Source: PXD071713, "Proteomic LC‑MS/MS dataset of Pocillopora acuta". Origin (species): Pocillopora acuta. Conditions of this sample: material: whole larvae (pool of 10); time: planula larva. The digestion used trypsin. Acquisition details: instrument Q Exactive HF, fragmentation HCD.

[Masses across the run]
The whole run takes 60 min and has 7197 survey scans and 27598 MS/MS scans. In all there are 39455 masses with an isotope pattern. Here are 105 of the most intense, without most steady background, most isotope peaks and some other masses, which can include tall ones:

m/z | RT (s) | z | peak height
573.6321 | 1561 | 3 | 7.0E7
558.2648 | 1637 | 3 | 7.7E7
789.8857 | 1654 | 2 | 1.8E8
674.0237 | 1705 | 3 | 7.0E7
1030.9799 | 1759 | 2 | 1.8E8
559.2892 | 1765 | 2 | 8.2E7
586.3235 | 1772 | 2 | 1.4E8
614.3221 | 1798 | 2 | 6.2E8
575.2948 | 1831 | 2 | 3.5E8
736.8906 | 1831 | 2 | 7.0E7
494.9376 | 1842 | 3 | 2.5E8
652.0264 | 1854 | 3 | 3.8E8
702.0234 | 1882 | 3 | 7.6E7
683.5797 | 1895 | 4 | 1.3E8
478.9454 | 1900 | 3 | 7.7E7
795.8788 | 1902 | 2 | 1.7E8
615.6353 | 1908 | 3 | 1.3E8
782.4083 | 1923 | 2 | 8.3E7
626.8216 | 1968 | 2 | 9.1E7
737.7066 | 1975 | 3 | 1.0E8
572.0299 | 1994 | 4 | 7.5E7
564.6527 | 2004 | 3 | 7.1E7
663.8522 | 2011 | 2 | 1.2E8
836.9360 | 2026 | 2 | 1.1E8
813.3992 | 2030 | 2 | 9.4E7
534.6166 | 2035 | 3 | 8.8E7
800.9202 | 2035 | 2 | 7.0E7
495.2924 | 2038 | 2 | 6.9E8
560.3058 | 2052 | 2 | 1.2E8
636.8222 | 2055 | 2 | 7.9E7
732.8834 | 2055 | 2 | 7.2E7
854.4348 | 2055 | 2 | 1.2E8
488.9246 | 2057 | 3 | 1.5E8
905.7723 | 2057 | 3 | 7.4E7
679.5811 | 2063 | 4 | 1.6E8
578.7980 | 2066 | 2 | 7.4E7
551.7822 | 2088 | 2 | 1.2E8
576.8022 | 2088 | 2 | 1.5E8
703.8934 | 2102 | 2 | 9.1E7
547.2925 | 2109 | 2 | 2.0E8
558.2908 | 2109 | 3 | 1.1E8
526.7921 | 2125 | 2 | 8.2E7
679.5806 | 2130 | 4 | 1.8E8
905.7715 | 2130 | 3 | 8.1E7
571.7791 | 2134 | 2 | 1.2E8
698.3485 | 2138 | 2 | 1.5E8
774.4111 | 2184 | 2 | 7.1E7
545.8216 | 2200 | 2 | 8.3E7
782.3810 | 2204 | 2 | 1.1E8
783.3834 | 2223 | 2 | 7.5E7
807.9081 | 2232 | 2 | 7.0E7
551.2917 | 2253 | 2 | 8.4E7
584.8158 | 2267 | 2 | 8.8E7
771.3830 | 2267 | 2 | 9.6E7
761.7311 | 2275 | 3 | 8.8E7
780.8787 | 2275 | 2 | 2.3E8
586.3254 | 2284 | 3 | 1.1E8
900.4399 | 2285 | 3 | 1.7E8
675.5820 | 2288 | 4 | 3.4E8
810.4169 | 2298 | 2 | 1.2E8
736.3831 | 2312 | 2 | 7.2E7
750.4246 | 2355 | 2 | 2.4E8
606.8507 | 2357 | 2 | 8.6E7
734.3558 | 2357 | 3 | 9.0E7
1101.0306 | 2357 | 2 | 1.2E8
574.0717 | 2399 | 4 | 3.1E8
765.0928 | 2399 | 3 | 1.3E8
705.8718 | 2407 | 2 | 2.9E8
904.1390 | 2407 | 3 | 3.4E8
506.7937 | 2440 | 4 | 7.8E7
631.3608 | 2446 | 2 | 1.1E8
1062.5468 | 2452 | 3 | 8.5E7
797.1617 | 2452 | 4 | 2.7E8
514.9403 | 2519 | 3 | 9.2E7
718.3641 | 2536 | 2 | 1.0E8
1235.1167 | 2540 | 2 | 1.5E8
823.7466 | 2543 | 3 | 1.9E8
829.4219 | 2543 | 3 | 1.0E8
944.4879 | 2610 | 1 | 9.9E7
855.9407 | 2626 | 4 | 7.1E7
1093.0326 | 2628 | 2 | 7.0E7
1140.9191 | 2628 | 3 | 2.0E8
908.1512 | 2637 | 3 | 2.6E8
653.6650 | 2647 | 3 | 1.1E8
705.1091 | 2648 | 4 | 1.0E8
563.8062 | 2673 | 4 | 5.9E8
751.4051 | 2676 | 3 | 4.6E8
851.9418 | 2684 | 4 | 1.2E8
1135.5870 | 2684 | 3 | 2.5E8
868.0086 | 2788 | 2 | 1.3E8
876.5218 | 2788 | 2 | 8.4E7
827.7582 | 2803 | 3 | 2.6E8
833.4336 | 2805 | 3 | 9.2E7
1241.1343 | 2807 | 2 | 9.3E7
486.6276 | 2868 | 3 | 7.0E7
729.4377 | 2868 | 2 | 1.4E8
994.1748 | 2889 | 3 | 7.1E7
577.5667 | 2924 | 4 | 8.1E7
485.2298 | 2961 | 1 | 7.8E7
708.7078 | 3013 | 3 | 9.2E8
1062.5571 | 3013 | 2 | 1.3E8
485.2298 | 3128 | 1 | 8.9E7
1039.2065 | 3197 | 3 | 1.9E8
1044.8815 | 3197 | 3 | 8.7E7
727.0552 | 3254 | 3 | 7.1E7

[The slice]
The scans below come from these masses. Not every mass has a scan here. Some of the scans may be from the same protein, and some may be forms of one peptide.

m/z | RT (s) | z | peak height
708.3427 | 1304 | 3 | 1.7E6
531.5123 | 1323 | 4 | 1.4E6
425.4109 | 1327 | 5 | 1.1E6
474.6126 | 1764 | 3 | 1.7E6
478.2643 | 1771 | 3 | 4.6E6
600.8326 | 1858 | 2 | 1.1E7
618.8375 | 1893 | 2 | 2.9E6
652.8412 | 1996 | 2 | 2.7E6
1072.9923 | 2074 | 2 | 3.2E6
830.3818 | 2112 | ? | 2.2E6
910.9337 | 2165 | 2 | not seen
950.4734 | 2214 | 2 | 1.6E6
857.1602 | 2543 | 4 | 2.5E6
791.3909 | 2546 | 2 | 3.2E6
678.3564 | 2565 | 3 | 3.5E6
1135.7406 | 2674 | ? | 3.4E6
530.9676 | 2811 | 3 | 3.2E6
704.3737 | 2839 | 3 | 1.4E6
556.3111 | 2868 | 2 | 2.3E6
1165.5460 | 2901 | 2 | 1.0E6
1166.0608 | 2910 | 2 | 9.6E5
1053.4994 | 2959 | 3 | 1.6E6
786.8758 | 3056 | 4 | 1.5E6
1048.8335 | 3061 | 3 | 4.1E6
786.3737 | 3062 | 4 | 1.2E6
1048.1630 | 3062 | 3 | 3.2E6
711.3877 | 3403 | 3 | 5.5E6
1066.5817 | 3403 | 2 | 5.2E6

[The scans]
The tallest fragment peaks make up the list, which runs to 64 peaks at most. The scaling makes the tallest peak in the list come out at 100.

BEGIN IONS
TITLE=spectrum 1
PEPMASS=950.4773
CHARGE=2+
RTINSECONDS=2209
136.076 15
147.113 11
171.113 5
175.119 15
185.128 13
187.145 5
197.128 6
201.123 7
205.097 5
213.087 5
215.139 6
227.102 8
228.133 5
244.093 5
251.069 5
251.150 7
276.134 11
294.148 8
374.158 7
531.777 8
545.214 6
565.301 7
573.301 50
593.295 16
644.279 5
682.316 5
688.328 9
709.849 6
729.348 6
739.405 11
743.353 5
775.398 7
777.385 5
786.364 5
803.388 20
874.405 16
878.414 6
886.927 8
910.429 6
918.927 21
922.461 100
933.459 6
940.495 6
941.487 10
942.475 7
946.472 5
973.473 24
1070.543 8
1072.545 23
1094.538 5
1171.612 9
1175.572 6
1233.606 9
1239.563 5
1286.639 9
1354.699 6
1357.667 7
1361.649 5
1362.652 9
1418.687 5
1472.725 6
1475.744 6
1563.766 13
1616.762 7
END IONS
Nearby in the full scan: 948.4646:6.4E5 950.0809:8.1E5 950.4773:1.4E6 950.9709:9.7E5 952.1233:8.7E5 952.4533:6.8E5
Explained peaks: y(1) at 175.119, b(2) at 185.128, internal-AVG at 228.133, y(5) at 573.301, y(6) at 688.328, b(8) at 729.348, y(7) at 874.405, y(8) at 973.473, y(9) at 1072.545, y(10) at 1171.612, y(11) at 1286.639, y(12) at 1357.667, y(15) at 1616.762
Best hit: IAVGSDADVVVWDPEATR
Estimated confidence: confident
Source protein: dihydropyrimidinase (pdam_00006951, A0A3M6U9J9, Pocillopora damicornis)

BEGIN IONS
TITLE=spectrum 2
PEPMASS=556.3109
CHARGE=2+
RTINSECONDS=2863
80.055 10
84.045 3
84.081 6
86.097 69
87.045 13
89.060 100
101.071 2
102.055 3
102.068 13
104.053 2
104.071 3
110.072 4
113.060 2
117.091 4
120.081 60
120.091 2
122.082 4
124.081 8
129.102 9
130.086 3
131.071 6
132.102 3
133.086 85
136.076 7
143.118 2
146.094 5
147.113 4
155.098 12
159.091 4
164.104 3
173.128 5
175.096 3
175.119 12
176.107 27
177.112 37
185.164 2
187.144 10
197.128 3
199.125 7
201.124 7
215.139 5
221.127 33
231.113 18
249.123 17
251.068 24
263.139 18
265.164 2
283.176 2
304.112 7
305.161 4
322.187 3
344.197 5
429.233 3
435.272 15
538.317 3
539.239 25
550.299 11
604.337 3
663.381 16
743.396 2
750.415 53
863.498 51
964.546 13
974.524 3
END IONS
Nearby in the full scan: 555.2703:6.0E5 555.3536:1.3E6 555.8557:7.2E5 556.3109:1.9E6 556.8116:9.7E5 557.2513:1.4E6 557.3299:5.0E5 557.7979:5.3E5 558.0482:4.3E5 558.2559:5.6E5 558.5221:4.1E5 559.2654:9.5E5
Explained peaks: imm L/I at 86.097, imm F at 120.081, internal-LS-CO at 173.128, y(1) at 175.119, internal-TL-CO at 187.144, internal-TL-H2O at 197.128, internal-LS at 201.124, internal-TL at 215.139, a(2) at 221.127, b(2)-H2O at 231.113, b(2) at 249.123, y(2)-NH3 at 305.161, y(2) at 322.187, b(3)-H2O at 344.197, internal-LSLD at 429.233, y(3) at 435.272, y(4) at 550.299, y(5) at 663.381, y(6) at 750.415, y(7) at 863.498, y(8) at 964.546
Best hit: FTLSLDLFR
Estimated confidence: confident
Source protein: Uncharacterized protein (PMEA_00012513, A0AAU9WVB6, Pocillopora meandrina)

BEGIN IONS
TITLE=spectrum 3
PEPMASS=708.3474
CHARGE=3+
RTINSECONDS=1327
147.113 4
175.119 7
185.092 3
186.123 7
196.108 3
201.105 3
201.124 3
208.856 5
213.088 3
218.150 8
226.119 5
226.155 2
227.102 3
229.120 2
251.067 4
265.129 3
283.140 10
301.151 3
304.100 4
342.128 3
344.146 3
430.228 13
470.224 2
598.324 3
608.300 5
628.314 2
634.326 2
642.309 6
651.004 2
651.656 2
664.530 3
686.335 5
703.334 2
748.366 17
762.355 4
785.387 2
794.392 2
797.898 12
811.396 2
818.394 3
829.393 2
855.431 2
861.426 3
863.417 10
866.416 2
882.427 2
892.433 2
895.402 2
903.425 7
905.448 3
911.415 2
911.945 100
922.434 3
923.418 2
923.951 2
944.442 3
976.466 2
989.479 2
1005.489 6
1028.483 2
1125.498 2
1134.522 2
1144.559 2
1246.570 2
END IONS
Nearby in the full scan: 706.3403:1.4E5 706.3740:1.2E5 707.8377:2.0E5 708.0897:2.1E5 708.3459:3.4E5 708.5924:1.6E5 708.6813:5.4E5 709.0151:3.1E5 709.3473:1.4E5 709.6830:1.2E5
Explained peaks: y(1) at 175.119, internal-GK at 186.123, internal-KP at 226.155, b(5)²⁺ at 265.129, b(3)-H2O at 283.140, b(3) at 301.151, b(11)²⁺ at 608.300, b(6) at 628.314, y(5)-NH3 at 634.326, y(12)²⁺ at 748.366, y(13)²⁺ at 797.898, y(6) at 811.396, y(14)²⁺ at 863.417, y(15)-NH3²⁺ at 903.425, y(15)²⁺ at 911.945, y(8) at 1005.489, y(9)-NH3 at 1144.559
Best hit: DGKPMVGNYRPPC(+57.02)PLHER
Estimated confidence: probable
Source protein: carbonic anhydrase (pdam_00018578, A0A3M6UW47, Pocillopora damicornis)

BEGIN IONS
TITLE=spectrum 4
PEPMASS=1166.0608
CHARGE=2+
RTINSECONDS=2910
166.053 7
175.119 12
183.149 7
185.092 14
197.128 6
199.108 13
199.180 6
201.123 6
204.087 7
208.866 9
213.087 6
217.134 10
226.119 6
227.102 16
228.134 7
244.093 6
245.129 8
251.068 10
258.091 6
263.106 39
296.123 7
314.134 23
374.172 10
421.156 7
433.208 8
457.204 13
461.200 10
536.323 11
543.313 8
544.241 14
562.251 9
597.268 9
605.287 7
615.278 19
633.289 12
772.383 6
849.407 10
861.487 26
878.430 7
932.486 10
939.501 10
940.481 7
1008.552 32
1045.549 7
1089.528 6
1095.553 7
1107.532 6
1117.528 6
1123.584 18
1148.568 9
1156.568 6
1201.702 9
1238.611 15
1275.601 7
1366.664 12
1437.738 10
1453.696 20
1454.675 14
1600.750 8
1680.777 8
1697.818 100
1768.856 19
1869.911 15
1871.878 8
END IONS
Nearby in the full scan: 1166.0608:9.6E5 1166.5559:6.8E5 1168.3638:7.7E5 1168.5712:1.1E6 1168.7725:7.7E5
Explained peaks: y(1) at 175.119, b(2) at 185.092, internal-PV at 197.128, internal-PE-CO at 199.108, internal-PF-CO at 217.134, internal-PE at 227.102, internal-QD at 244.093, internal-PF at 245.129, b(3)-H2O at 296.123, b(3) at 314.134, internal-PEF at 374.172, a(4) at 433.208, b(4) at 461.200, y(4) at 536.323, b(5)-H2O at 544.241, b(5) at 562.251, b(6)-H2O at 615.278, b(6) at 633.289, y(14)²⁺ at 849.407, y(7) at 861.487, y(8) at 1008.552, y(9) at 1123.584, y(10) at 1238.611, y(11) at 1366.664, y(12) at 1453.696, y(14)-NH3 at 1680.777, y(14) at 1697.818, y(15) at 1768.856, y(16) at 1869.911
Best hit: SPEFTAPFSQDDFPVEFTIR at M+1
Estimated confidence: probable
Source protein: a variant or close relative of Uncharacterized protein (PMEA_00012513, A0AAU9WVB6, Pocillopora meandrina)

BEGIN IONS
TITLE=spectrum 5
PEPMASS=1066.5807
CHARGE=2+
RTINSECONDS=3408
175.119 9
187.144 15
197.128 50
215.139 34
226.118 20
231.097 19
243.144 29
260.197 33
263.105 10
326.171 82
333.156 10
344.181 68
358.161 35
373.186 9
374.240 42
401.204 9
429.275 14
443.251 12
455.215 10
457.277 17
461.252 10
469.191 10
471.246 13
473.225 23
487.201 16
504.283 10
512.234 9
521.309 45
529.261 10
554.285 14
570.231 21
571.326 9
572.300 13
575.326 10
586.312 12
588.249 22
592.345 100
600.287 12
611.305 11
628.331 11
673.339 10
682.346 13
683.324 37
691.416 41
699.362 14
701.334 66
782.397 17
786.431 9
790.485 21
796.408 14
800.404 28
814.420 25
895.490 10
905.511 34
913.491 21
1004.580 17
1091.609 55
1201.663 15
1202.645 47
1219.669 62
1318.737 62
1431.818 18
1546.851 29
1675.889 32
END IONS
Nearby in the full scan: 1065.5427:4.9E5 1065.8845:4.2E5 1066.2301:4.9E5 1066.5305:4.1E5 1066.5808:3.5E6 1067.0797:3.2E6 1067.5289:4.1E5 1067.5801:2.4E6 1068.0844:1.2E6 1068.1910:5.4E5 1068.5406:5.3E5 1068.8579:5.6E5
Explained peaks: a(2) at 187.144, b(2)-H2O at 197.128, b(2) at 215.139, internal-TE at 231.097, internal-NK at 243.144, y(2) at 260.197, b(3)-H2O at 326.171, internal-AFN at 333.156, b(3) at 344.181, internal-IED at 358.161, y(3) at 374.240, internal-SVDV at 401.204, internal-AFNK at 461.252, internal-IEDL at 471.246, internal-TEIE at 473.225, internal-EIED at 487.201, y(4)-NH3 at 504.283, y(4) at 521.309, b(5) at 586.312, y(5) at 592.345, a(6) at 673.339, b(6)-H2O at 683.324, y(6) at 691.416, b(6) at 701.334, y(7) at 790.485, b(7)-H2O at 796.408, b(7) at 814.420, y(8) at 905.511, b(8) at 913.491, y(9) at 1004.580, y(10) at 1091.609, y(11)-H2O at 1201.663, y(11)-NH3 at 1202.645, y(11) at 1219.669, y(12) at 1318.737, y(13) at 1431.818, y(14) at 1546.851, y(15) at 1675.889
Best hit: ITEIEDLVQSVDVVAFNKL
Estimated confidence: confident
Source protein: Translation elongation factor EF1B beta/delta subunit guanine nucleotide exchange domain-containing protein (pdam_00017797, A0A3M6UNT4, Pocillopora damicornis)

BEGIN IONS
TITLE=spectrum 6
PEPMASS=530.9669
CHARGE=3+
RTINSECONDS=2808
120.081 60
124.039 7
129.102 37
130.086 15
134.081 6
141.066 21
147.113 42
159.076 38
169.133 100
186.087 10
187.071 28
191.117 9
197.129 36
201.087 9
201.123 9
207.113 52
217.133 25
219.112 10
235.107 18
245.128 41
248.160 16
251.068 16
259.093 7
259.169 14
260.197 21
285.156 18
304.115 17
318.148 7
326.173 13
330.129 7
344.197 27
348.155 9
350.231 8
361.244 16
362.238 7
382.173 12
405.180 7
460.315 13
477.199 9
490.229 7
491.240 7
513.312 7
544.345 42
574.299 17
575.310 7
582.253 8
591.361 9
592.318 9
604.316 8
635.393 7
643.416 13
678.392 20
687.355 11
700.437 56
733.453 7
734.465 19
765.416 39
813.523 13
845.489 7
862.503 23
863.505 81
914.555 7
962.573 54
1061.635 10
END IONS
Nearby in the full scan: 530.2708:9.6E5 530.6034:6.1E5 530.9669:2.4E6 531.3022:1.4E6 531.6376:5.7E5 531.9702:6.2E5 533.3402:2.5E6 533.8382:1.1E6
Explained peaks: imm F at 120.081, y(1)-H2O at 129.102, y(1)-NH3 at 130.086, y(1) at 147.113, a(2) at 159.076, b(2) at 187.071, y(2) at 260.197, internal-VGQ at 285.156, internal-PFV at 344.197, y(5) at 544.345, y(6) at 643.416, y(7) at 700.437, y(8) at 813.523, y(10) at 1061.635
Best hit: GEPFVFTLGVGQVIK
Estimated confidence: confident
Source protein: peptidylprolyl isomerase (PMEA_00032234, A0AAU9XV43, Pocillopora meandrina)

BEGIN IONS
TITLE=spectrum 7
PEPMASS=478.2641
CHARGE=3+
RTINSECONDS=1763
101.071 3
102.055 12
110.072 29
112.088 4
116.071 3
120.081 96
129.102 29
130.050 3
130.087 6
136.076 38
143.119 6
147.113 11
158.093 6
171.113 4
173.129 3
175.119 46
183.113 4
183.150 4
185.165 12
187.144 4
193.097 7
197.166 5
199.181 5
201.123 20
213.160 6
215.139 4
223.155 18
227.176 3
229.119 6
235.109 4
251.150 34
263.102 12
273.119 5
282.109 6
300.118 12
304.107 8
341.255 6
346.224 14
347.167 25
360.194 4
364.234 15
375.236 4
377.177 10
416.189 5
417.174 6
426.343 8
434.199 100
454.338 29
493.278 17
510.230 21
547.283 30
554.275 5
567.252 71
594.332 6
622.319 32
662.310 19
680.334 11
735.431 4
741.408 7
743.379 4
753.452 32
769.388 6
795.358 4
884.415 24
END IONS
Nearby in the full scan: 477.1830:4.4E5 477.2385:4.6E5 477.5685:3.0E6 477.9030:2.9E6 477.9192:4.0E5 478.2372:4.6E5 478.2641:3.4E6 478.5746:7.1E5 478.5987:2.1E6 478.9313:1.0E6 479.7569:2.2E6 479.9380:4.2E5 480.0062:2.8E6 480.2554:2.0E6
Explained peaks: imm R-NH3 at 112.088, imm Y at 136.076, y(1)-NH3 at 158.093, y(1) at 175.119, y(2)-NH3 at 273.119, internal-PSD-H2O at 282.109, internal-PSD at 300.118, b(3) at 341.255, y(3) at 347.167, a(4) at 426.343, b(4) at 454.338, y(4) at 510.230, y(5) at 567.252, y(6) at 680.334, b(7) at 753.452, y(7) at 795.358
Best hit: KLVIPSDLGYGDR
Estimated confidence: confident
Source protein: peptidylprolyl isomerase (PMEA_00032234, A0AAU9XV43, Pocillopora meandrina)
Likely interfering peptide: HLIEEFDIGSDR, charge 3, m/z 477.57; its peaks: b(2) at 251.150, b(3) at 364.234, y(3) at 377.177, y(4) at 434.199, b(4) at 493.278, y(5) at 547.283, b(5) at 622.319, y(6) at 662.310, b(6) at 769.388, b(7) at 884.415

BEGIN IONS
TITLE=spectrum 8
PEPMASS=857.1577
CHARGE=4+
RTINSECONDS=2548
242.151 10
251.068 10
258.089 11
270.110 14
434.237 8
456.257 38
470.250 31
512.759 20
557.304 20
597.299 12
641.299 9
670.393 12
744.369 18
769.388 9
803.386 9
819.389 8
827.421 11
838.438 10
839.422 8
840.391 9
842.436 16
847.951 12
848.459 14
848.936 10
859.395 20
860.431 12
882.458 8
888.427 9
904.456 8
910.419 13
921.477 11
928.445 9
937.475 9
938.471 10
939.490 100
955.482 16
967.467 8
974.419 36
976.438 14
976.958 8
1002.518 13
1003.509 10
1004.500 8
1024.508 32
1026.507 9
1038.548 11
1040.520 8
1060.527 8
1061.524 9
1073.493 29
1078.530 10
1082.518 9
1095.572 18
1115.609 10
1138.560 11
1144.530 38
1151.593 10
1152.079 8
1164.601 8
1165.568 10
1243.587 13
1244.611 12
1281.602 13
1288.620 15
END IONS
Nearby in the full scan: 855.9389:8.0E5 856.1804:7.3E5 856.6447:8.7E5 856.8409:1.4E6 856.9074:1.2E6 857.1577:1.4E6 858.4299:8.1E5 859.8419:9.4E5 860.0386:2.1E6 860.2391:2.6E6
Explained peaks: y(4) at 434.237, y(5) at 597.299, y(6) at 744.369, y(15)²⁺ at 840.391, y(7) at 859.395, y(8) at 974.419, y(9) at 1073.493, b(11) at 1138.560, y(10) at 1144.530, y(11) at 1243.587
Best hit: LVMP(+15.99)GGIDTHTHMQLPFMGTVAVDDFYTGTR at M+2
Estimated confidence: unlikely
Alternatives: LVMPGGIDTHTHMQLPFM(+15.99)GTVAVDDFYTGTR at M+2 (unlikely); LVMPGGIDTHTHM(+15.99)QLPFMGTVAVDDFYTGTR at M+2 (unlikely); LVM(+15.99)PGGIDTHTHMQLPFMGTVAVDDFYTGTR at M+2 (unlikely)
These differ only in where the modification sits.
Source protein: dihydropyrimidinase (pdam_00006951, A0A3M6U9J9, Pocillopora damicornis)

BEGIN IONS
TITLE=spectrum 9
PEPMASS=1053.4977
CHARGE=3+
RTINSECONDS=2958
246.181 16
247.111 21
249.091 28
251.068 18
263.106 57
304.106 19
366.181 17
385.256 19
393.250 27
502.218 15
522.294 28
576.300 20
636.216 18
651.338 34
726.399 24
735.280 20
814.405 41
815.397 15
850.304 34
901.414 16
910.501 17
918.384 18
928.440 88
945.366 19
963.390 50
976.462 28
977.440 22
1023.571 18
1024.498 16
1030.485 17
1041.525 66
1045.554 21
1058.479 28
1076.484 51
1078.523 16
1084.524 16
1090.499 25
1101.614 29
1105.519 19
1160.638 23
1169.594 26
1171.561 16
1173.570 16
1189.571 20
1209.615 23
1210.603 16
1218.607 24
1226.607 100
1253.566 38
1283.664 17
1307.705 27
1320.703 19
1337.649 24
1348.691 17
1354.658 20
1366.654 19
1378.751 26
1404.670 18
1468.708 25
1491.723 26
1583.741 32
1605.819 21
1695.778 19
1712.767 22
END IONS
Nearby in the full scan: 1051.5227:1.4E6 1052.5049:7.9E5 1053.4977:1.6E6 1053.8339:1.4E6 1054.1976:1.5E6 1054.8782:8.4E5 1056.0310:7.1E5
Explained peaks: y(2) at 246.181, b(2) at 249.091, y(3) at 393.250, y(4) at 522.294, y(9)-H2O²⁺ at 576.300, b(5) at 636.216, y(5) at 651.338, b(6) at 735.280, y(6) at 814.405, b(7) at 850.304, y(7) at 928.440, b(8) at 963.390, y(17)-H2O²⁺ at 976.462, y(8)-NH3 at 1024.498, y(8) at 1041.525, b(9)-H2O at 1058.479, b(9) at 1076.484, y(9) at 1169.594, b(10)-H2O at 1171.561, b(10) at 1189.571, y(10) at 1226.607, y(11)-NH3 at 1337.649, y(11) at 1354.658, y(12) at 1468.708, y(13) at 1583.741, y(14)-NH3 at 1695.778, y(14) at 1712.767
Best hit: M(+15.99)TEEEVDLLLSGLEDNQGQINYEEFVK
Estimated confidence: confident
Source protein: EF-hand domain-containing protein (pdam_00015538, A0A3M6UFX6, Pocillopora damicornis)

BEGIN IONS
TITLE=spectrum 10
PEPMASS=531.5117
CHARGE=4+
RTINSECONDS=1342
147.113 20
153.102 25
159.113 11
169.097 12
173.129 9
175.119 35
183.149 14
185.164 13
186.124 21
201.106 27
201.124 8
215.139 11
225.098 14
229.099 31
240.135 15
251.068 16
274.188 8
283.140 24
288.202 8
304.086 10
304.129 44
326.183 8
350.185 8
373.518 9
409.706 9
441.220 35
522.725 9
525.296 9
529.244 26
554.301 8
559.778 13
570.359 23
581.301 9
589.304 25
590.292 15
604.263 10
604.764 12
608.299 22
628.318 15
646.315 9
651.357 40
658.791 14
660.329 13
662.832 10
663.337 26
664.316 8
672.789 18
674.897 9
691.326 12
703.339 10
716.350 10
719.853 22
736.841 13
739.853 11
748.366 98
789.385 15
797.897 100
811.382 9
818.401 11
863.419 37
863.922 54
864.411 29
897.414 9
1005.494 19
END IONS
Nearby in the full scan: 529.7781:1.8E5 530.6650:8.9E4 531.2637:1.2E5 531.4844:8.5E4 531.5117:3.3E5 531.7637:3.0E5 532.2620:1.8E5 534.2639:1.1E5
The same neutral mass as scan 3, at another charge and at about the same time. Shared peaks include that scan's b(6), b(11)²⁺, y(1), y(6), y(8), y(12)²⁺, y(13)²⁺ and y(14)²⁺.
Explained peaks: y(1) at 175.119, internal-GK at 186.124, internal-PM-CO at 201.106, internal-PM at 229.099, b(3)-H2O at 283.140, y(5)²⁺ at 326.183, b(10)³⁺ at 373.518, y(3) at 441.220, b(5) at 529.244, y(4) at 554.301, b(10)²⁺ at 559.778, y(9)²⁺ at 581.301, b(11)²⁺ at 608.299, b(6) at 628.318, y(5) at 651.357, y(10)²⁺ at 662.832, y(11)²⁺ at 719.853, b(13)²⁺ at 736.841, y(12)-NH3²⁺ at 739.853, y(12)²⁺ at 748.366, y(13)-NH3²⁺ at 789.385, y(13)²⁺ at 797.897, y(6) at 811.382, y(14)²⁺ at 863.419, y(14)²⁺+i at 863.922, y(8) at 1005.494
Best hit: DGKPMVGNYRPPC(+57.02)PLHER
Estimated confidence: confident
Source protein: carbonic anhydrase (pdam_00018578, A0A3M6UW47, Pocillopora damicornis)

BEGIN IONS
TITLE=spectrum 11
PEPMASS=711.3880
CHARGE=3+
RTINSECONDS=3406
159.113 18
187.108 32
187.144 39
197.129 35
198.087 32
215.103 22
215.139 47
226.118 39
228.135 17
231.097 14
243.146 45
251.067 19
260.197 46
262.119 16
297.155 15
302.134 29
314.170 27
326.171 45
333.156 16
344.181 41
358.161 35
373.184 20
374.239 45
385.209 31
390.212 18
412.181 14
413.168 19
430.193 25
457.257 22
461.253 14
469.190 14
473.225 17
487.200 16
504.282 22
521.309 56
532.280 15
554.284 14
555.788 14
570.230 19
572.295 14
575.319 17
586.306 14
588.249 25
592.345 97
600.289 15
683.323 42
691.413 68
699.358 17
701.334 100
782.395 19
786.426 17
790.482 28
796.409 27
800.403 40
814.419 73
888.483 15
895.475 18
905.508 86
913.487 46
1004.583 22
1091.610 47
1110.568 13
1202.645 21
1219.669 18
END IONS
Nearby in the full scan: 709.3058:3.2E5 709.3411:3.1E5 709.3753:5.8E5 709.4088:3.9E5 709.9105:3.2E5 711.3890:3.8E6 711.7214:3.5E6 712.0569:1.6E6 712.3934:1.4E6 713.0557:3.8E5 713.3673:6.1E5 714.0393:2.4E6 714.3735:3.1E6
Same neutral mass as scan 5, at another charge and at about the same time. Recurring here: that scan's y(4), y(5), y(6), y(7), y(8), y(9), y(10) and y(11).
Explained peaks: internal-SV-CO at 159.113, internal-SV at 187.108, a(2) at 187.144, b(2)-H2O at 197.129, internal-VD at 215.103, b(2) at 215.139, internal-VQ at 228.135, internal-TE at 231.097, internal-NK at 243.146, y(2) at 260.197, internal-FN at 262.119, internal-SVD at 302.134, internal-VDV at 314.170, b(3)-H2O at 326.171, internal-AFN at 333.156, b(3) at 344.181, internal-IED at 358.161, y(3) at 374.239, internal-DVVA at 385.209, internal-FNK at 390.212, internal-QSVD at 430.193, internal-AFNK at 461.253, internal-TEIE at 473.225, internal-EIED at 487.200, y(4)-NH3 at 504.282, y(4) at 521.309, y(5)-NH3 at 575.319, b(5) at 586.306, y(5) at 592.345, b(6)-H2O at 683.323, y(6) at 691.413, b(6) at 701.334, a(7) at 786.426, y(7) at 790.482, b(7)-H2O at 796.409, b(7) at 814.419, y(8)-NH3 at 888.483, b(8)-H2O at 895.475, y(8) at 905.508, b(8) at 913.487, y(9) at 1004.583, y(10) at 1091.610, b(10)-H2O at 1110.568, y(11)-NH3 at 1202.645, y(11) at 1219.669
Best hit: ITEIEDLVQSVDVVAFNKL
Estimated confidence: confident
Source protein: Translation elongation factor EF1B beta/delta subunit guanine nucleotide exchange domain-containing protein (pdam_00017797, A0A3M6UNT4, Pocillopora damicornis)

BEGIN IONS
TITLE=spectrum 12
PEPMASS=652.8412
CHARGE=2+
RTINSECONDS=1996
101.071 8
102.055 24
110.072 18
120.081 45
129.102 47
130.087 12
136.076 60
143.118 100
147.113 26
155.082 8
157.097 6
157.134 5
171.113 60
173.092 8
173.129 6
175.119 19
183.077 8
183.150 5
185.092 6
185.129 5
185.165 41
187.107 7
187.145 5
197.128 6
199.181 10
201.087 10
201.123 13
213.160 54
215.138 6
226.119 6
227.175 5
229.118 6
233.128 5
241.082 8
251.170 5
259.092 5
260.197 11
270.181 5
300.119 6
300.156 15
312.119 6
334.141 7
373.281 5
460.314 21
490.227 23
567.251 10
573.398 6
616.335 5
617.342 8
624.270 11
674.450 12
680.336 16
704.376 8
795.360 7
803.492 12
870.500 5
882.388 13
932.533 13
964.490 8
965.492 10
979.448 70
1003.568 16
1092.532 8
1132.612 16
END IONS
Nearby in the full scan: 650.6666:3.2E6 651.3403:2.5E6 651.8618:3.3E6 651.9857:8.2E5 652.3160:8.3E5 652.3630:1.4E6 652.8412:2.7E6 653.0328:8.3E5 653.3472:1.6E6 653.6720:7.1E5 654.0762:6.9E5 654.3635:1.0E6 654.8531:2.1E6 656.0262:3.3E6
Relative to scan 7, the neutral mass is about 128.10 Da lighter. The peaks in common include scan 7's y(1), y(5), y(6) and y(7). Shifted by that mass: that scan's b(3) to 213.160 (b(2) here).
Explained peaks: imm Y at 136.076, y(1) at 175.119, a(2) at 185.165, b(2) at 213.160, internal-PSD at 300.119, y(9)²⁺ at 490.227, y(5) at 567.251, y(6) at 680.336, y(7) at 795.360, y(8) at 882.388, y(9) at 979.448, y(10) at 1092.532
Best hit: LVIPSDLGYGDR
Estimated confidence: probable
Source protein: peptidylprolyl isomerase (PMEA_00032234, A0AAU9XV43, Pocillopora meandrina)
Likely interfering peptide: AVEAEETISLLK, charge 2, m/z 651.86; its peaks: y(1) at 147.113, b(2) at 171.113, y(2) at 260.197, b(3) at 300.156, y(3) at 373.281, y(4) at 460.314, y(5) at 573.398, y(6) at 674.450, y(7) at 803.492, y(8) at 932.533, y(9) at 1003.568, y(10) at 1132.612

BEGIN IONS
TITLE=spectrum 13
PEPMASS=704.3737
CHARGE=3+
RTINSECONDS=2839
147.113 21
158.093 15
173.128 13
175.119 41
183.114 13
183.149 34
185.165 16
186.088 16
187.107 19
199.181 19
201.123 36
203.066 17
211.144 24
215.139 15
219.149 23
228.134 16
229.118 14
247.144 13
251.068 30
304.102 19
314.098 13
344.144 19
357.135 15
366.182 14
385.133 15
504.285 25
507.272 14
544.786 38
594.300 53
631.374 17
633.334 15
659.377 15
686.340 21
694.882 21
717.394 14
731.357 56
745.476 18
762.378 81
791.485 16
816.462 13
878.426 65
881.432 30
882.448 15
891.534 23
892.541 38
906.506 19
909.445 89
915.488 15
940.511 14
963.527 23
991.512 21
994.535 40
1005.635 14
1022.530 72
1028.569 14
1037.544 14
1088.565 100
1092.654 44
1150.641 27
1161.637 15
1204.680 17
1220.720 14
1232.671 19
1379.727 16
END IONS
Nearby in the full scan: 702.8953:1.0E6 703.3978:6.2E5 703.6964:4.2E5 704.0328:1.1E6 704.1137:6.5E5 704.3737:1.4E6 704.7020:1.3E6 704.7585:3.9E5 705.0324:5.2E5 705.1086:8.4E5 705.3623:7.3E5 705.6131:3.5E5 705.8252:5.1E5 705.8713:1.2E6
Explained peaks: y(1)-NH3 at 158.093, internal-IS-CO at 173.128, y(1) at 175.119, internal-IS-H2O at 183.114, internal-LP-CO at 183.149, internal-GQ at 186.088, internal-IS at 201.123, internal-LP at 211.144, y(6)²⁺ at 366.182, y(4) at 507.272, y(9)²⁺ at 544.786, y(5) at 594.300, b(5) at 633.334, y(6) at 731.357, b(6) at 762.378, y(7) at 878.426, b(7) at 909.445, y(8) at 991.512, a(8) at 994.535, b(8) at 1022.530, y(9) at 1088.565, a(10) at 1204.680, b(10) at 1232.671, b(11) at 1379.727
Best hit: RISFEEFLPIFHSFGQR at M+1
Estimated confidence: probable
Source protein: EF-hand domain-containing protein (pdam_00015538, A0A3M6UFX6, Pocillopora damicornis)

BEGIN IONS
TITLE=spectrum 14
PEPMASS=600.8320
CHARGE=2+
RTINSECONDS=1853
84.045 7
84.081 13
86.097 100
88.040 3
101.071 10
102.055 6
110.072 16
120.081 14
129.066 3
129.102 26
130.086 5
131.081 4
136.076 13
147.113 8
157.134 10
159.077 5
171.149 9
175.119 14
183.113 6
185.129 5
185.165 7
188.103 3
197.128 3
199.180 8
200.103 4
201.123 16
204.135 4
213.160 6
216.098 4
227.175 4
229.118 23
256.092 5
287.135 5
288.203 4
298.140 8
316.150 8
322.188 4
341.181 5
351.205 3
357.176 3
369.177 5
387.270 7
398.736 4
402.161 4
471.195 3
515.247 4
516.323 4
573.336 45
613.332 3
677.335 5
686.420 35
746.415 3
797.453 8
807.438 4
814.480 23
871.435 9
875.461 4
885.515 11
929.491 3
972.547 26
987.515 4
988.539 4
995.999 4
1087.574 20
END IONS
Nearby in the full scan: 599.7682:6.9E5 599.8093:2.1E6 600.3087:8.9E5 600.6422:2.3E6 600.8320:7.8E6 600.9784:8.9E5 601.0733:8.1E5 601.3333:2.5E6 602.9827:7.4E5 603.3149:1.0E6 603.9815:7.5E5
Explained peaks: imm E-H2O at 84.045, imm L/I at 86.097, imm D at 88.040, imm Q at 101.071, imm E at 102.055, internal-SA-CO at 131.081, internal-SA at 159.077, y(1) at 175.119, internal-VL-CO at 185.165, internal-AQ at 200.103, a(2) at 201.123, internal-VL at 213.160, b(2) at 229.118, internal-SAQ at 287.135, y(2) at 288.203, b(3)-H2O at 298.140, b(3) at 316.150, b(4)-H2O at 369.177, y(3) at 387.270, y(7)-H2O²⁺ at 398.736, internal-DSAQ at 402.161, b(5) at 515.247, y(5) at 573.336, y(6) at 686.420, y(7)-NH3 at 797.453, y(7) at 814.480, y(8) at 885.515, y(9) at 972.547, y(10) at 1087.574
Best hit: IDSAQLGEVLR
Estimated confidence: confident
Source protein: EF-hand domain-containing protein (pdam_00015538, A0A3M6UFX6, Pocillopora damicornis)

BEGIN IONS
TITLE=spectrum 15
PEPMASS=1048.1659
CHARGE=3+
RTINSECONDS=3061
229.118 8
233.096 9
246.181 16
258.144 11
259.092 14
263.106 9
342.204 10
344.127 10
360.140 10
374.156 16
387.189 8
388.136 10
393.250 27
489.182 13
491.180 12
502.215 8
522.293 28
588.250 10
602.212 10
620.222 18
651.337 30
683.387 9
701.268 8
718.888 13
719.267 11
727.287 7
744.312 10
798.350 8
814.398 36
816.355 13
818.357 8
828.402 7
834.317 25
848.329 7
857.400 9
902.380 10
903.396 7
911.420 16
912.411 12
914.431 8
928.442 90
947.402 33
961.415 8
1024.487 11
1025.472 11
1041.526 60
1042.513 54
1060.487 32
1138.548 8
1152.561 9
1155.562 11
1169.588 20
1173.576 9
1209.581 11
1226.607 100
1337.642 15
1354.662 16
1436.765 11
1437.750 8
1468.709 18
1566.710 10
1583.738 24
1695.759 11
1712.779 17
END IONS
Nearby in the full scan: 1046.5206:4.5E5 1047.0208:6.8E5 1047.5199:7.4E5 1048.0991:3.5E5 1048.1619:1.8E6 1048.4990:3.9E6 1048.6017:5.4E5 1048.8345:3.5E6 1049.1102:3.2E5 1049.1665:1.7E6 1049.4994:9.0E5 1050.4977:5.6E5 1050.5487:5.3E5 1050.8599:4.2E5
Compared with scan 9, the neutral mass is about 16.00 Da lighter. Shared peaks include scan 9's y(7), y(8), y(9), y(10), y(11), y(12), y(13) and y(14). Moved by the same mass: scan 9's b(2) to 233.096, b(5) to 620.222, b(7) to 834.317, b(8) to 947.402, b(9) to 1060.487.
Explained peaks: internal-EV at 229.118, b(2) at 233.096, y(2) at 246.181, internal-LSG at 258.144, internal-EE at 259.092, internal-DLL at 342.204, b(3)-H2O at 344.127, internal-TEE at 360.140, internal-SGLE at 387.189, internal-EEE at 388.136, y(3) at 393.250, internal-TEEE at 489.182, b(4) at 491.180, y(4) at 522.293, b(5)-H2O at 602.212, b(5) at 620.222, y(5) at 651.337, y(6) at 814.398, b(7) at 834.317, y(7)-NH3 at 911.420, y(7) at 928.442, b(8) at 947.402, y(8) at 1041.526, b(9) at 1060.487, y(9)-NH3 at 1152.561, b(10)-H2O at 1155.562, y(9) at 1169.588, b(10) at 1173.576, y(10)-NH3 at 1209.581, y(10) at 1226.607, y(11)-NH3 at 1337.642, y(11) at 1354.662, y(12) at 1468.709, y(13)-NH3 at 1566.710, y(13) at 1583.738, y(14)-NH3 at 1695.759, y(14) at 1712.779
Best hit: MTEEEVDLLLSGLEDNQGQINYEEFVK
Estimated confidence: confident
Source protein: EF-hand domain-containing protein (pdam_00015538, A0A3M6UFX6, Pocillopora damicornis)

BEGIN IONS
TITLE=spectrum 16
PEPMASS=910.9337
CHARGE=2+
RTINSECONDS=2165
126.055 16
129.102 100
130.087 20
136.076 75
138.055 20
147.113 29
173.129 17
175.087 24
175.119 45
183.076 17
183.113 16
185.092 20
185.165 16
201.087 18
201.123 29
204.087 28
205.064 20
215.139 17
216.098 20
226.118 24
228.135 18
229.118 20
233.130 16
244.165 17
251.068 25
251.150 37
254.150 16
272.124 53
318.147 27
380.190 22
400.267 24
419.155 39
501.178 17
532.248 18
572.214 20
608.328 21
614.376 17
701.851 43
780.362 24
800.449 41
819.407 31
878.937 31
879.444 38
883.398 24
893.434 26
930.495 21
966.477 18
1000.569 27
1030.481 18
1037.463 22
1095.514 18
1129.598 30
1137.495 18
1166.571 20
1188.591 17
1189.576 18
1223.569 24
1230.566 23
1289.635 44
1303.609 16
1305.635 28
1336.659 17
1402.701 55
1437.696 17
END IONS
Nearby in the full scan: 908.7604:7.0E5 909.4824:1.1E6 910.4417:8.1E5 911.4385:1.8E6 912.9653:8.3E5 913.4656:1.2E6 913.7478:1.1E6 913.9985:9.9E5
Explained peaks: y(1)-H2O at 129.102, y(1)-NH3 at 130.087, y(1) at 147.113, b(2)-H2O at 183.076, b(2) at 201.087, y(2) at 244.165, b(3) at 272.124, y(3) at 400.267, b(4) at 419.155, b(5) at 532.248, y(11)²⁺ at 701.851, b(13)-H2O²⁺ at 780.362, y(6) at 800.449, precursor-CH4SO²⁺ at 878.937, precursor-CH4SO²⁺+i at 879.444, y(8) at 1000.569, y(9) at 1129.598, y(10) at 1289.635, y(11) at 1402.701
Best hit: (+42.01)-SAAM(+15.99)LC(+57.02)ESIWVDRPK
Estimated confidence: confident
Source protein: Translation elongation factor EF1B beta/delta subunit guanine nucleotide exchange domain-containing protein (pdam_00017797, A0A3M6UNT4, Pocillopora damicornis)

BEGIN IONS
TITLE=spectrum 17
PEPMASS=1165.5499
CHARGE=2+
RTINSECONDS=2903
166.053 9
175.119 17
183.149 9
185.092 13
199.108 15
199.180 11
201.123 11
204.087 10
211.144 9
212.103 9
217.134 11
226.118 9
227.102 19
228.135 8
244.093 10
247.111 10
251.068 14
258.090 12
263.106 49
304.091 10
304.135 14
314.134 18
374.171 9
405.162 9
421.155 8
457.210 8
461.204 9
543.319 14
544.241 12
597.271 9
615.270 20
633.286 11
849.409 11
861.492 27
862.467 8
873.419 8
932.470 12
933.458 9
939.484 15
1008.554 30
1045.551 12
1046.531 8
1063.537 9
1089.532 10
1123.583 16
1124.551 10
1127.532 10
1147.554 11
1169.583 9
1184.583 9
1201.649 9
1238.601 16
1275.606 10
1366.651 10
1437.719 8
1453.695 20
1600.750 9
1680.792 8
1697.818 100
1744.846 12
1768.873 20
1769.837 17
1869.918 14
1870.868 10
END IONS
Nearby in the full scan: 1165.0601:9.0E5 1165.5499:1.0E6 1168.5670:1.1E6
Explained peaks: y(1) at 175.119, b(2) at 185.092, internal-PE-CO at 199.108, internal-PE at 227.102, internal-QD at 244.093, b(3) at 314.134, internal-PEF at 374.171, b(4) at 461.204, b(5)-H2O at 544.241, b(6)-H2O at 615.270, b(6) at 633.286, y(14)²⁺ at 849.409, y(7) at 861.492, y(8) at 1008.554, y(9) at 1123.583, y(10) at 1238.601, y(11) at 1366.651, y(12) at 1453.695, y(13) at 1600.750, y(14)-NH3 at 1680.792, y(14) at 1697.818, y(15) at 1768.873, y(16) at 1869.918
Best hit: SPEFTAPFSQDDFPVEFTIR
Estimated confidence: confident
Source protein: a variant or close relative of Uncharacterized protein (PMEA_00012513, A0AAU9WVB6, Pocillopora meandrina)

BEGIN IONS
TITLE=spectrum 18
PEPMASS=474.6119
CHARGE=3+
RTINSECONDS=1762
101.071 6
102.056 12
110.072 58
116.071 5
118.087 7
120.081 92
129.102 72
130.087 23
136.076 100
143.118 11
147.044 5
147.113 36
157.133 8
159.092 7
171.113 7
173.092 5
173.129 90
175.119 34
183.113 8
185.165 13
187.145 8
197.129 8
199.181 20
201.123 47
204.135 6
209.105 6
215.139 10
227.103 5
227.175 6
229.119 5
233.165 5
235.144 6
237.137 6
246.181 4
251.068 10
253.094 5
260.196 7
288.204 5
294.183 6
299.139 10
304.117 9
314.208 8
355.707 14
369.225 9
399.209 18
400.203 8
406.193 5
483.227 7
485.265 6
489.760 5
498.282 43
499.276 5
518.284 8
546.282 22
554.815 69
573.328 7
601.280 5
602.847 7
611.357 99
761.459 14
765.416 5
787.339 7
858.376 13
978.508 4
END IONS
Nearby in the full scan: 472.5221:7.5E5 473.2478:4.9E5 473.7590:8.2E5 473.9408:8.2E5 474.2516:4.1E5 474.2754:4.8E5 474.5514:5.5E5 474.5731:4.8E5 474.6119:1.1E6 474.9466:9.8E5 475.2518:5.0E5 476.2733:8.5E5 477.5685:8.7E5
Explained peaks: imm E at 102.056, imm H at 110.072, internal-LG-CO at 143.118, internal-LG at 171.113, a(2) at 173.129, y(1) at 175.119, b(2)-H2O at 183.113, internal-LL-CO at 199.181, b(2) at 201.123, internal-LL at 227.175, internal-LD at 229.119, y(2) at 288.204, b(3) at 314.208, y(5)²⁺ at 355.707, y(8)-NH3²⁺ at 489.760, y(9)²⁺ at 554.815, y(10)-NH3²⁺ at 602.847, y(10)²⁺ at 611.357, y(8)-NH3 at 978.508
Best hit: SLLLGLDREHLR
Estimated confidence: confident
Source protein: Uncharacterized protein (PMEA_00012513, A0AAU9WVB6, Pocillopora meandrina)

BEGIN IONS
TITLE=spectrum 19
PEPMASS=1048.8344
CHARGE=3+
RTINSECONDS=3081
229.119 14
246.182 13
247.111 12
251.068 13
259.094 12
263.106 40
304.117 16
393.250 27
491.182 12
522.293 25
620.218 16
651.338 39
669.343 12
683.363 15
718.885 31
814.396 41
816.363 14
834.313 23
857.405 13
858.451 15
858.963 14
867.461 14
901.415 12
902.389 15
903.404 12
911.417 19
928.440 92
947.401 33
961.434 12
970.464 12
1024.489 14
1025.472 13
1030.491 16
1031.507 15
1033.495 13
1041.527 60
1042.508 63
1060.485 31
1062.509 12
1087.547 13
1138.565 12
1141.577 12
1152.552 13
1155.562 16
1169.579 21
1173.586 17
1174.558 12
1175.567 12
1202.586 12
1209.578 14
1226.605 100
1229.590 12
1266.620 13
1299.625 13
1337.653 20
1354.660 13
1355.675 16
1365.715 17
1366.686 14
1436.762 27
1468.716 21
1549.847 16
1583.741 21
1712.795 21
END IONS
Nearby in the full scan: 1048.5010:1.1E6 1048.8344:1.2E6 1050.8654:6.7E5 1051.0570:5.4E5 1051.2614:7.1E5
Explained peaks: internal-EV at 229.119, y(2) at 246.182, internal-EE at 259.094, y(3) at 393.250, b(4) at 491.182, y(4) at 522.293, b(5) at 620.218, y(5) at 651.338, y(6) at 814.396, b(7) at 834.313, y(7)-NH3 at 911.417, y(7) at 928.440, b(8) at 947.401, y(8)-NH3 at 1024.489, y(18)-NH3²⁺ at 1033.495, y(8) at 1041.527, precursor-NH3³⁺ at 1042.508, b(9) at 1060.485, y(9)-NH3 at 1152.552, b(10)-H2O at 1155.562, y(9) at 1169.579, b(10) at 1173.586, y(10)-NH3 at 1209.578, y(10) at 1226.605, b(12)-H2O at 1299.625, y(11)-NH3 at 1337.653, y(11) at 1354.660, y(11)+i at 1355.675, y(12) at 1468.716, y(13) at 1583.741, y(14) at 1712.795
Best hit: MTEEEVDLLLSGLEDNQGQINYEEFVK at M+2
Estimated confidence: confident
Source protein: EF-hand domain-containing protein (pdam_00015538, A0A3M6UFX6, Pocillopora damicornis)

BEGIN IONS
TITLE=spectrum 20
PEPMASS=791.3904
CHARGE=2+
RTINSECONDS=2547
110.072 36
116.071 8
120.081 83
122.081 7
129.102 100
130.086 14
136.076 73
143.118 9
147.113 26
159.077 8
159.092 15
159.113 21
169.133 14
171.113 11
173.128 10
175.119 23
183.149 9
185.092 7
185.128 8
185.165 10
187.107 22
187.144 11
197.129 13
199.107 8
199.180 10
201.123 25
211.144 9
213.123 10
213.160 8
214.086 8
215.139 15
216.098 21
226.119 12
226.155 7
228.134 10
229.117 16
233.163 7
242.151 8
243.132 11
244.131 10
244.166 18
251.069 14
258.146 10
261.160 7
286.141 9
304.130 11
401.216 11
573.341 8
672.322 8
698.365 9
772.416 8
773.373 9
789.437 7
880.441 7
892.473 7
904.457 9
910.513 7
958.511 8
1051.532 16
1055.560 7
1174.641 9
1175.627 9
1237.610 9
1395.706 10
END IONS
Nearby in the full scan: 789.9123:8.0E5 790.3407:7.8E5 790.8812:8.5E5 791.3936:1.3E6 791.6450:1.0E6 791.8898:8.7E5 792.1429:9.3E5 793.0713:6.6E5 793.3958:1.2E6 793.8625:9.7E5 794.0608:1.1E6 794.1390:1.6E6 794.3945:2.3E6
Explained peaks: imm F at 120.081, y(1)-H2O at 129.102, y(1)-NH3 at 130.086, y(1) at 147.113, imm W at 159.092, a(2) at 159.113, b(2) at 187.107, b(3) at 258.146, y(7)-NH3 at 772.416, y(7) at 789.437, y(8) at 904.457, y(9) at 1051.532, y(10) at 1237.610
Best hit: SVASWFDEEGTLLK
Estimated confidence: confident
Source protein: Signal peptidase complex subunit 2 (pdam_00010694, A0A3M6T798, Pocillopora damicornis)

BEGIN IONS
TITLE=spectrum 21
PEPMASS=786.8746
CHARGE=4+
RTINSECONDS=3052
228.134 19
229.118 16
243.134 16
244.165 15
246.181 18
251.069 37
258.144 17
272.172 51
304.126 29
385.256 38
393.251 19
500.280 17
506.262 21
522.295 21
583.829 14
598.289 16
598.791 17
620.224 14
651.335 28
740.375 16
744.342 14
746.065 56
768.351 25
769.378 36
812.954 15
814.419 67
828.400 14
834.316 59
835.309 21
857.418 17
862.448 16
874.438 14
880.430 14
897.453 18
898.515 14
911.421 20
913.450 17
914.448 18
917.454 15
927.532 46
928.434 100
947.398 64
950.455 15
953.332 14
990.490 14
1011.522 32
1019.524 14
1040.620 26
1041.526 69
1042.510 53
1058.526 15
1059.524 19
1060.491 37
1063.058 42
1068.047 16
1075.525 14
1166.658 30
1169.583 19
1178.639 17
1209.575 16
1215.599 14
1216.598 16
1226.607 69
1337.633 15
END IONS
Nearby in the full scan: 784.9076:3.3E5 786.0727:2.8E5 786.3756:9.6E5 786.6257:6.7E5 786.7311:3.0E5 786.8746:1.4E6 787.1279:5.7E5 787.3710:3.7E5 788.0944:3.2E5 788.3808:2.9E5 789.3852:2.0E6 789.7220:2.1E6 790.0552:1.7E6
Explained peaks: y(2) at 246.181, internal-LSG at 258.144, y(3) at 393.251, y(4) at 522.295, b(5) at 620.224, y(5) at 651.335, b(7) at 834.316, y(7)-NH3 at 911.421, y(15)²⁺ at 913.450, y(7) at 928.434, b(8) at 947.398, y(8) at 1041.526, b(9) at 1060.491, y(9) at 1169.583, y(10)-NH3 at 1209.575, y(10) at 1226.607, y(11)-NH3 at 1337.633
Best hit: MTEEEVDLLLSGLEDNQGQINYEEFVK at M+2
Estimated confidence: likely
Alternatives: MTEEEVDLLLSGLEDN(+0.98)QGQINYEEFVK at M+1 (unlikely)
The 1 Da shift has two readings: isotope or deamidation.
Source protein: EF-hand domain-containing protein (pdam_00015538, A0A3M6UFX6, Pocillopora damicornis)

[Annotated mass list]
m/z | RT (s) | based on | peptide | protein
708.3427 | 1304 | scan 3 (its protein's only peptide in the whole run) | DGKPMVGNYRPPC(+57.02)PLHER | carbonic anhydrase (A0A3M6UW47) (rests on one peptide)
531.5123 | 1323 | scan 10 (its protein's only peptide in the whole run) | DGKPMVGNYRPPC(+57.02)PLHER | carbonic anhydrase (A0A3M6UW47) (rests on one peptide)
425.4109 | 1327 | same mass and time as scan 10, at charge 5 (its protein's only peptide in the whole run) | DGKPMVGNYRPPC(+57.02)PLHER | carbonic anhydrase (A0A3M6UW47) (rests on one peptide)
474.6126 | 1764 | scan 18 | SLLLGLDREHLR | Uncharacterized protein (A0AAU9WVB6)
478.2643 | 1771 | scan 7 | KLVIPSDLGYGDR | peptidylprolyl isomerase (A0AAU9XV43)
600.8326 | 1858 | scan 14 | IDSAQLGEVLR | EF-hand domain-containing protein (A0A3M6UFX6)
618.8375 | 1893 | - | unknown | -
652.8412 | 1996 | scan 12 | LVIPSDLGYGDR | peptidylprolyl isomerase (A0AAU9XV43)
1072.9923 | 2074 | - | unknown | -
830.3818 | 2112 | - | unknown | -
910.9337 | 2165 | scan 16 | (+42.01)-SAAM(+15.99)LC(+57.02)ESIWVDRPK | Translation elongation factor EF1B beta/delta subunit guanine nucleotide exchange domain-containing protein (A0A3M6UNT4)
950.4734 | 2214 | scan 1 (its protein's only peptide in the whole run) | IAVGSDADVVVWDPEATR | dihydropyrimidinase (A0A3M6U9J9) (rests on one peptide)
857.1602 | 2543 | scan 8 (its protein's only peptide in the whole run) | LVMP(+15.99)GGIDTHTHMQLPFMGTVAVDDFYTGTR at M+2 (site uncertain) | dihydropyrimidinase (A0A3M6U9J9) (rests on one peptide)
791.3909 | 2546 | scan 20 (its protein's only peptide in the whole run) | SVASWFDEEGTLLK | Signal peptidase complex subunit 2 (A0A3M6T798) (rests on one peptide)
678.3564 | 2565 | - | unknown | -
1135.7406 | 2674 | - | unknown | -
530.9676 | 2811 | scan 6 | GEPFVFTLGVGQVIK | peptidylprolyl isomerase (A0AAU9XV43)
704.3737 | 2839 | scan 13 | RISFEEFLPIFHSFGQR at M+1 | EF-hand domain-containing protein (A0A3M6UFX6)
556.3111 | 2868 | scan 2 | FTLSLDLFR | Uncharacterized protein (A0AAU9WVB6)
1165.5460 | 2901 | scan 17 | SPEFTAPFSQDDFPVEFTIR | a variant or close relative of Uncharacterized protein (A0AAU9WVB6)
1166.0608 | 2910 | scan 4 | SPEFTAPFSQDDFPVEFTIR at M+1 | a variant or close relative of Uncharacterized protein (A0AAU9WVB6)
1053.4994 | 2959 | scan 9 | M(+15.99)TEEEVDLLLSGLEDNQGQINYEEFVK | EF-hand domain-containing protein (A0A3M6UFX6)
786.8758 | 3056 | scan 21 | MTEEEVDLLLSGLEDNQGQINYEEFVK at M+2 (uncertain) | EF-hand domain-containing protein (A0A3M6UFX6)
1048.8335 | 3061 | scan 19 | MTEEEVDLLLSGLEDNQGQINYEEFVK at M+2 | EF-hand domain-containing protein (A0A3M6UFX6)
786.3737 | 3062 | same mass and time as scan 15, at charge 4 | MTEEEVDLLLSGLEDNQGQINYEEFVK | EF-hand domain-containing protein (A0A3M6UFX6)
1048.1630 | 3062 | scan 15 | MTEEEVDLLLSGLEDNQGQINYEEFVK | EF-hand domain-containing protein (A0A3M6UFX6)
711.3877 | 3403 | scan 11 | ITEIEDLVQSVDVVAFNKL | Translation elongation factor EF1B beta/delta subunit guanine nucleotide exchange domain-containing protein (A0A3M6UNT4)
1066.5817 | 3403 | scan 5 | ITEIEDLVQSVDVVAFNKL | Translation elongation factor EF1B beta/delta subunit guanine nucleotide exchange domain-containing protein (A0A3M6UNT4)

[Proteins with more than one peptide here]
- Scans 1 and 8: 2 peptides of dihydropyrimidinase (pdam_00006951, A0A3M6U9J9, Pocillopora damicornis). These scans cover residues 58-88 and 376-393 of its 548 residues.
- Scans 2, 4, 17 and 18: 3 peptides of Uncharacterized protein (PMEA_00012513, A0AAU9WVB6, Pocillopora meandrina) or of its close relatives.
- Scans 5, 11 and 16: 2 peptides of Translation elongation factor EF1B beta/delta subunit guanine nucleotide exchange domain-containing protein (pdam_00017797, A0A3M6UNT4, Pocillopora damicornis). These scans cover residues 2-16 and 238-256 of its 256 residues.
- Scans 6, 7 and 12: 3 peptides of peptidylprolyl isomerase (PMEA_00032234, A0AAU9XV43, Pocillopora meandrina). These scans cover residues 73-87 and 103-115 of its 142 residues.
- Scans 9, 13, 14, 15, 19 and 21: 3 peptides of EF-hand domain-containing protein (pdam_00015538, A0A3M6UFX6, Pocillopora damicornis). These scans cover residues 11-21, 46-62 and 103-129 of its 134 residues.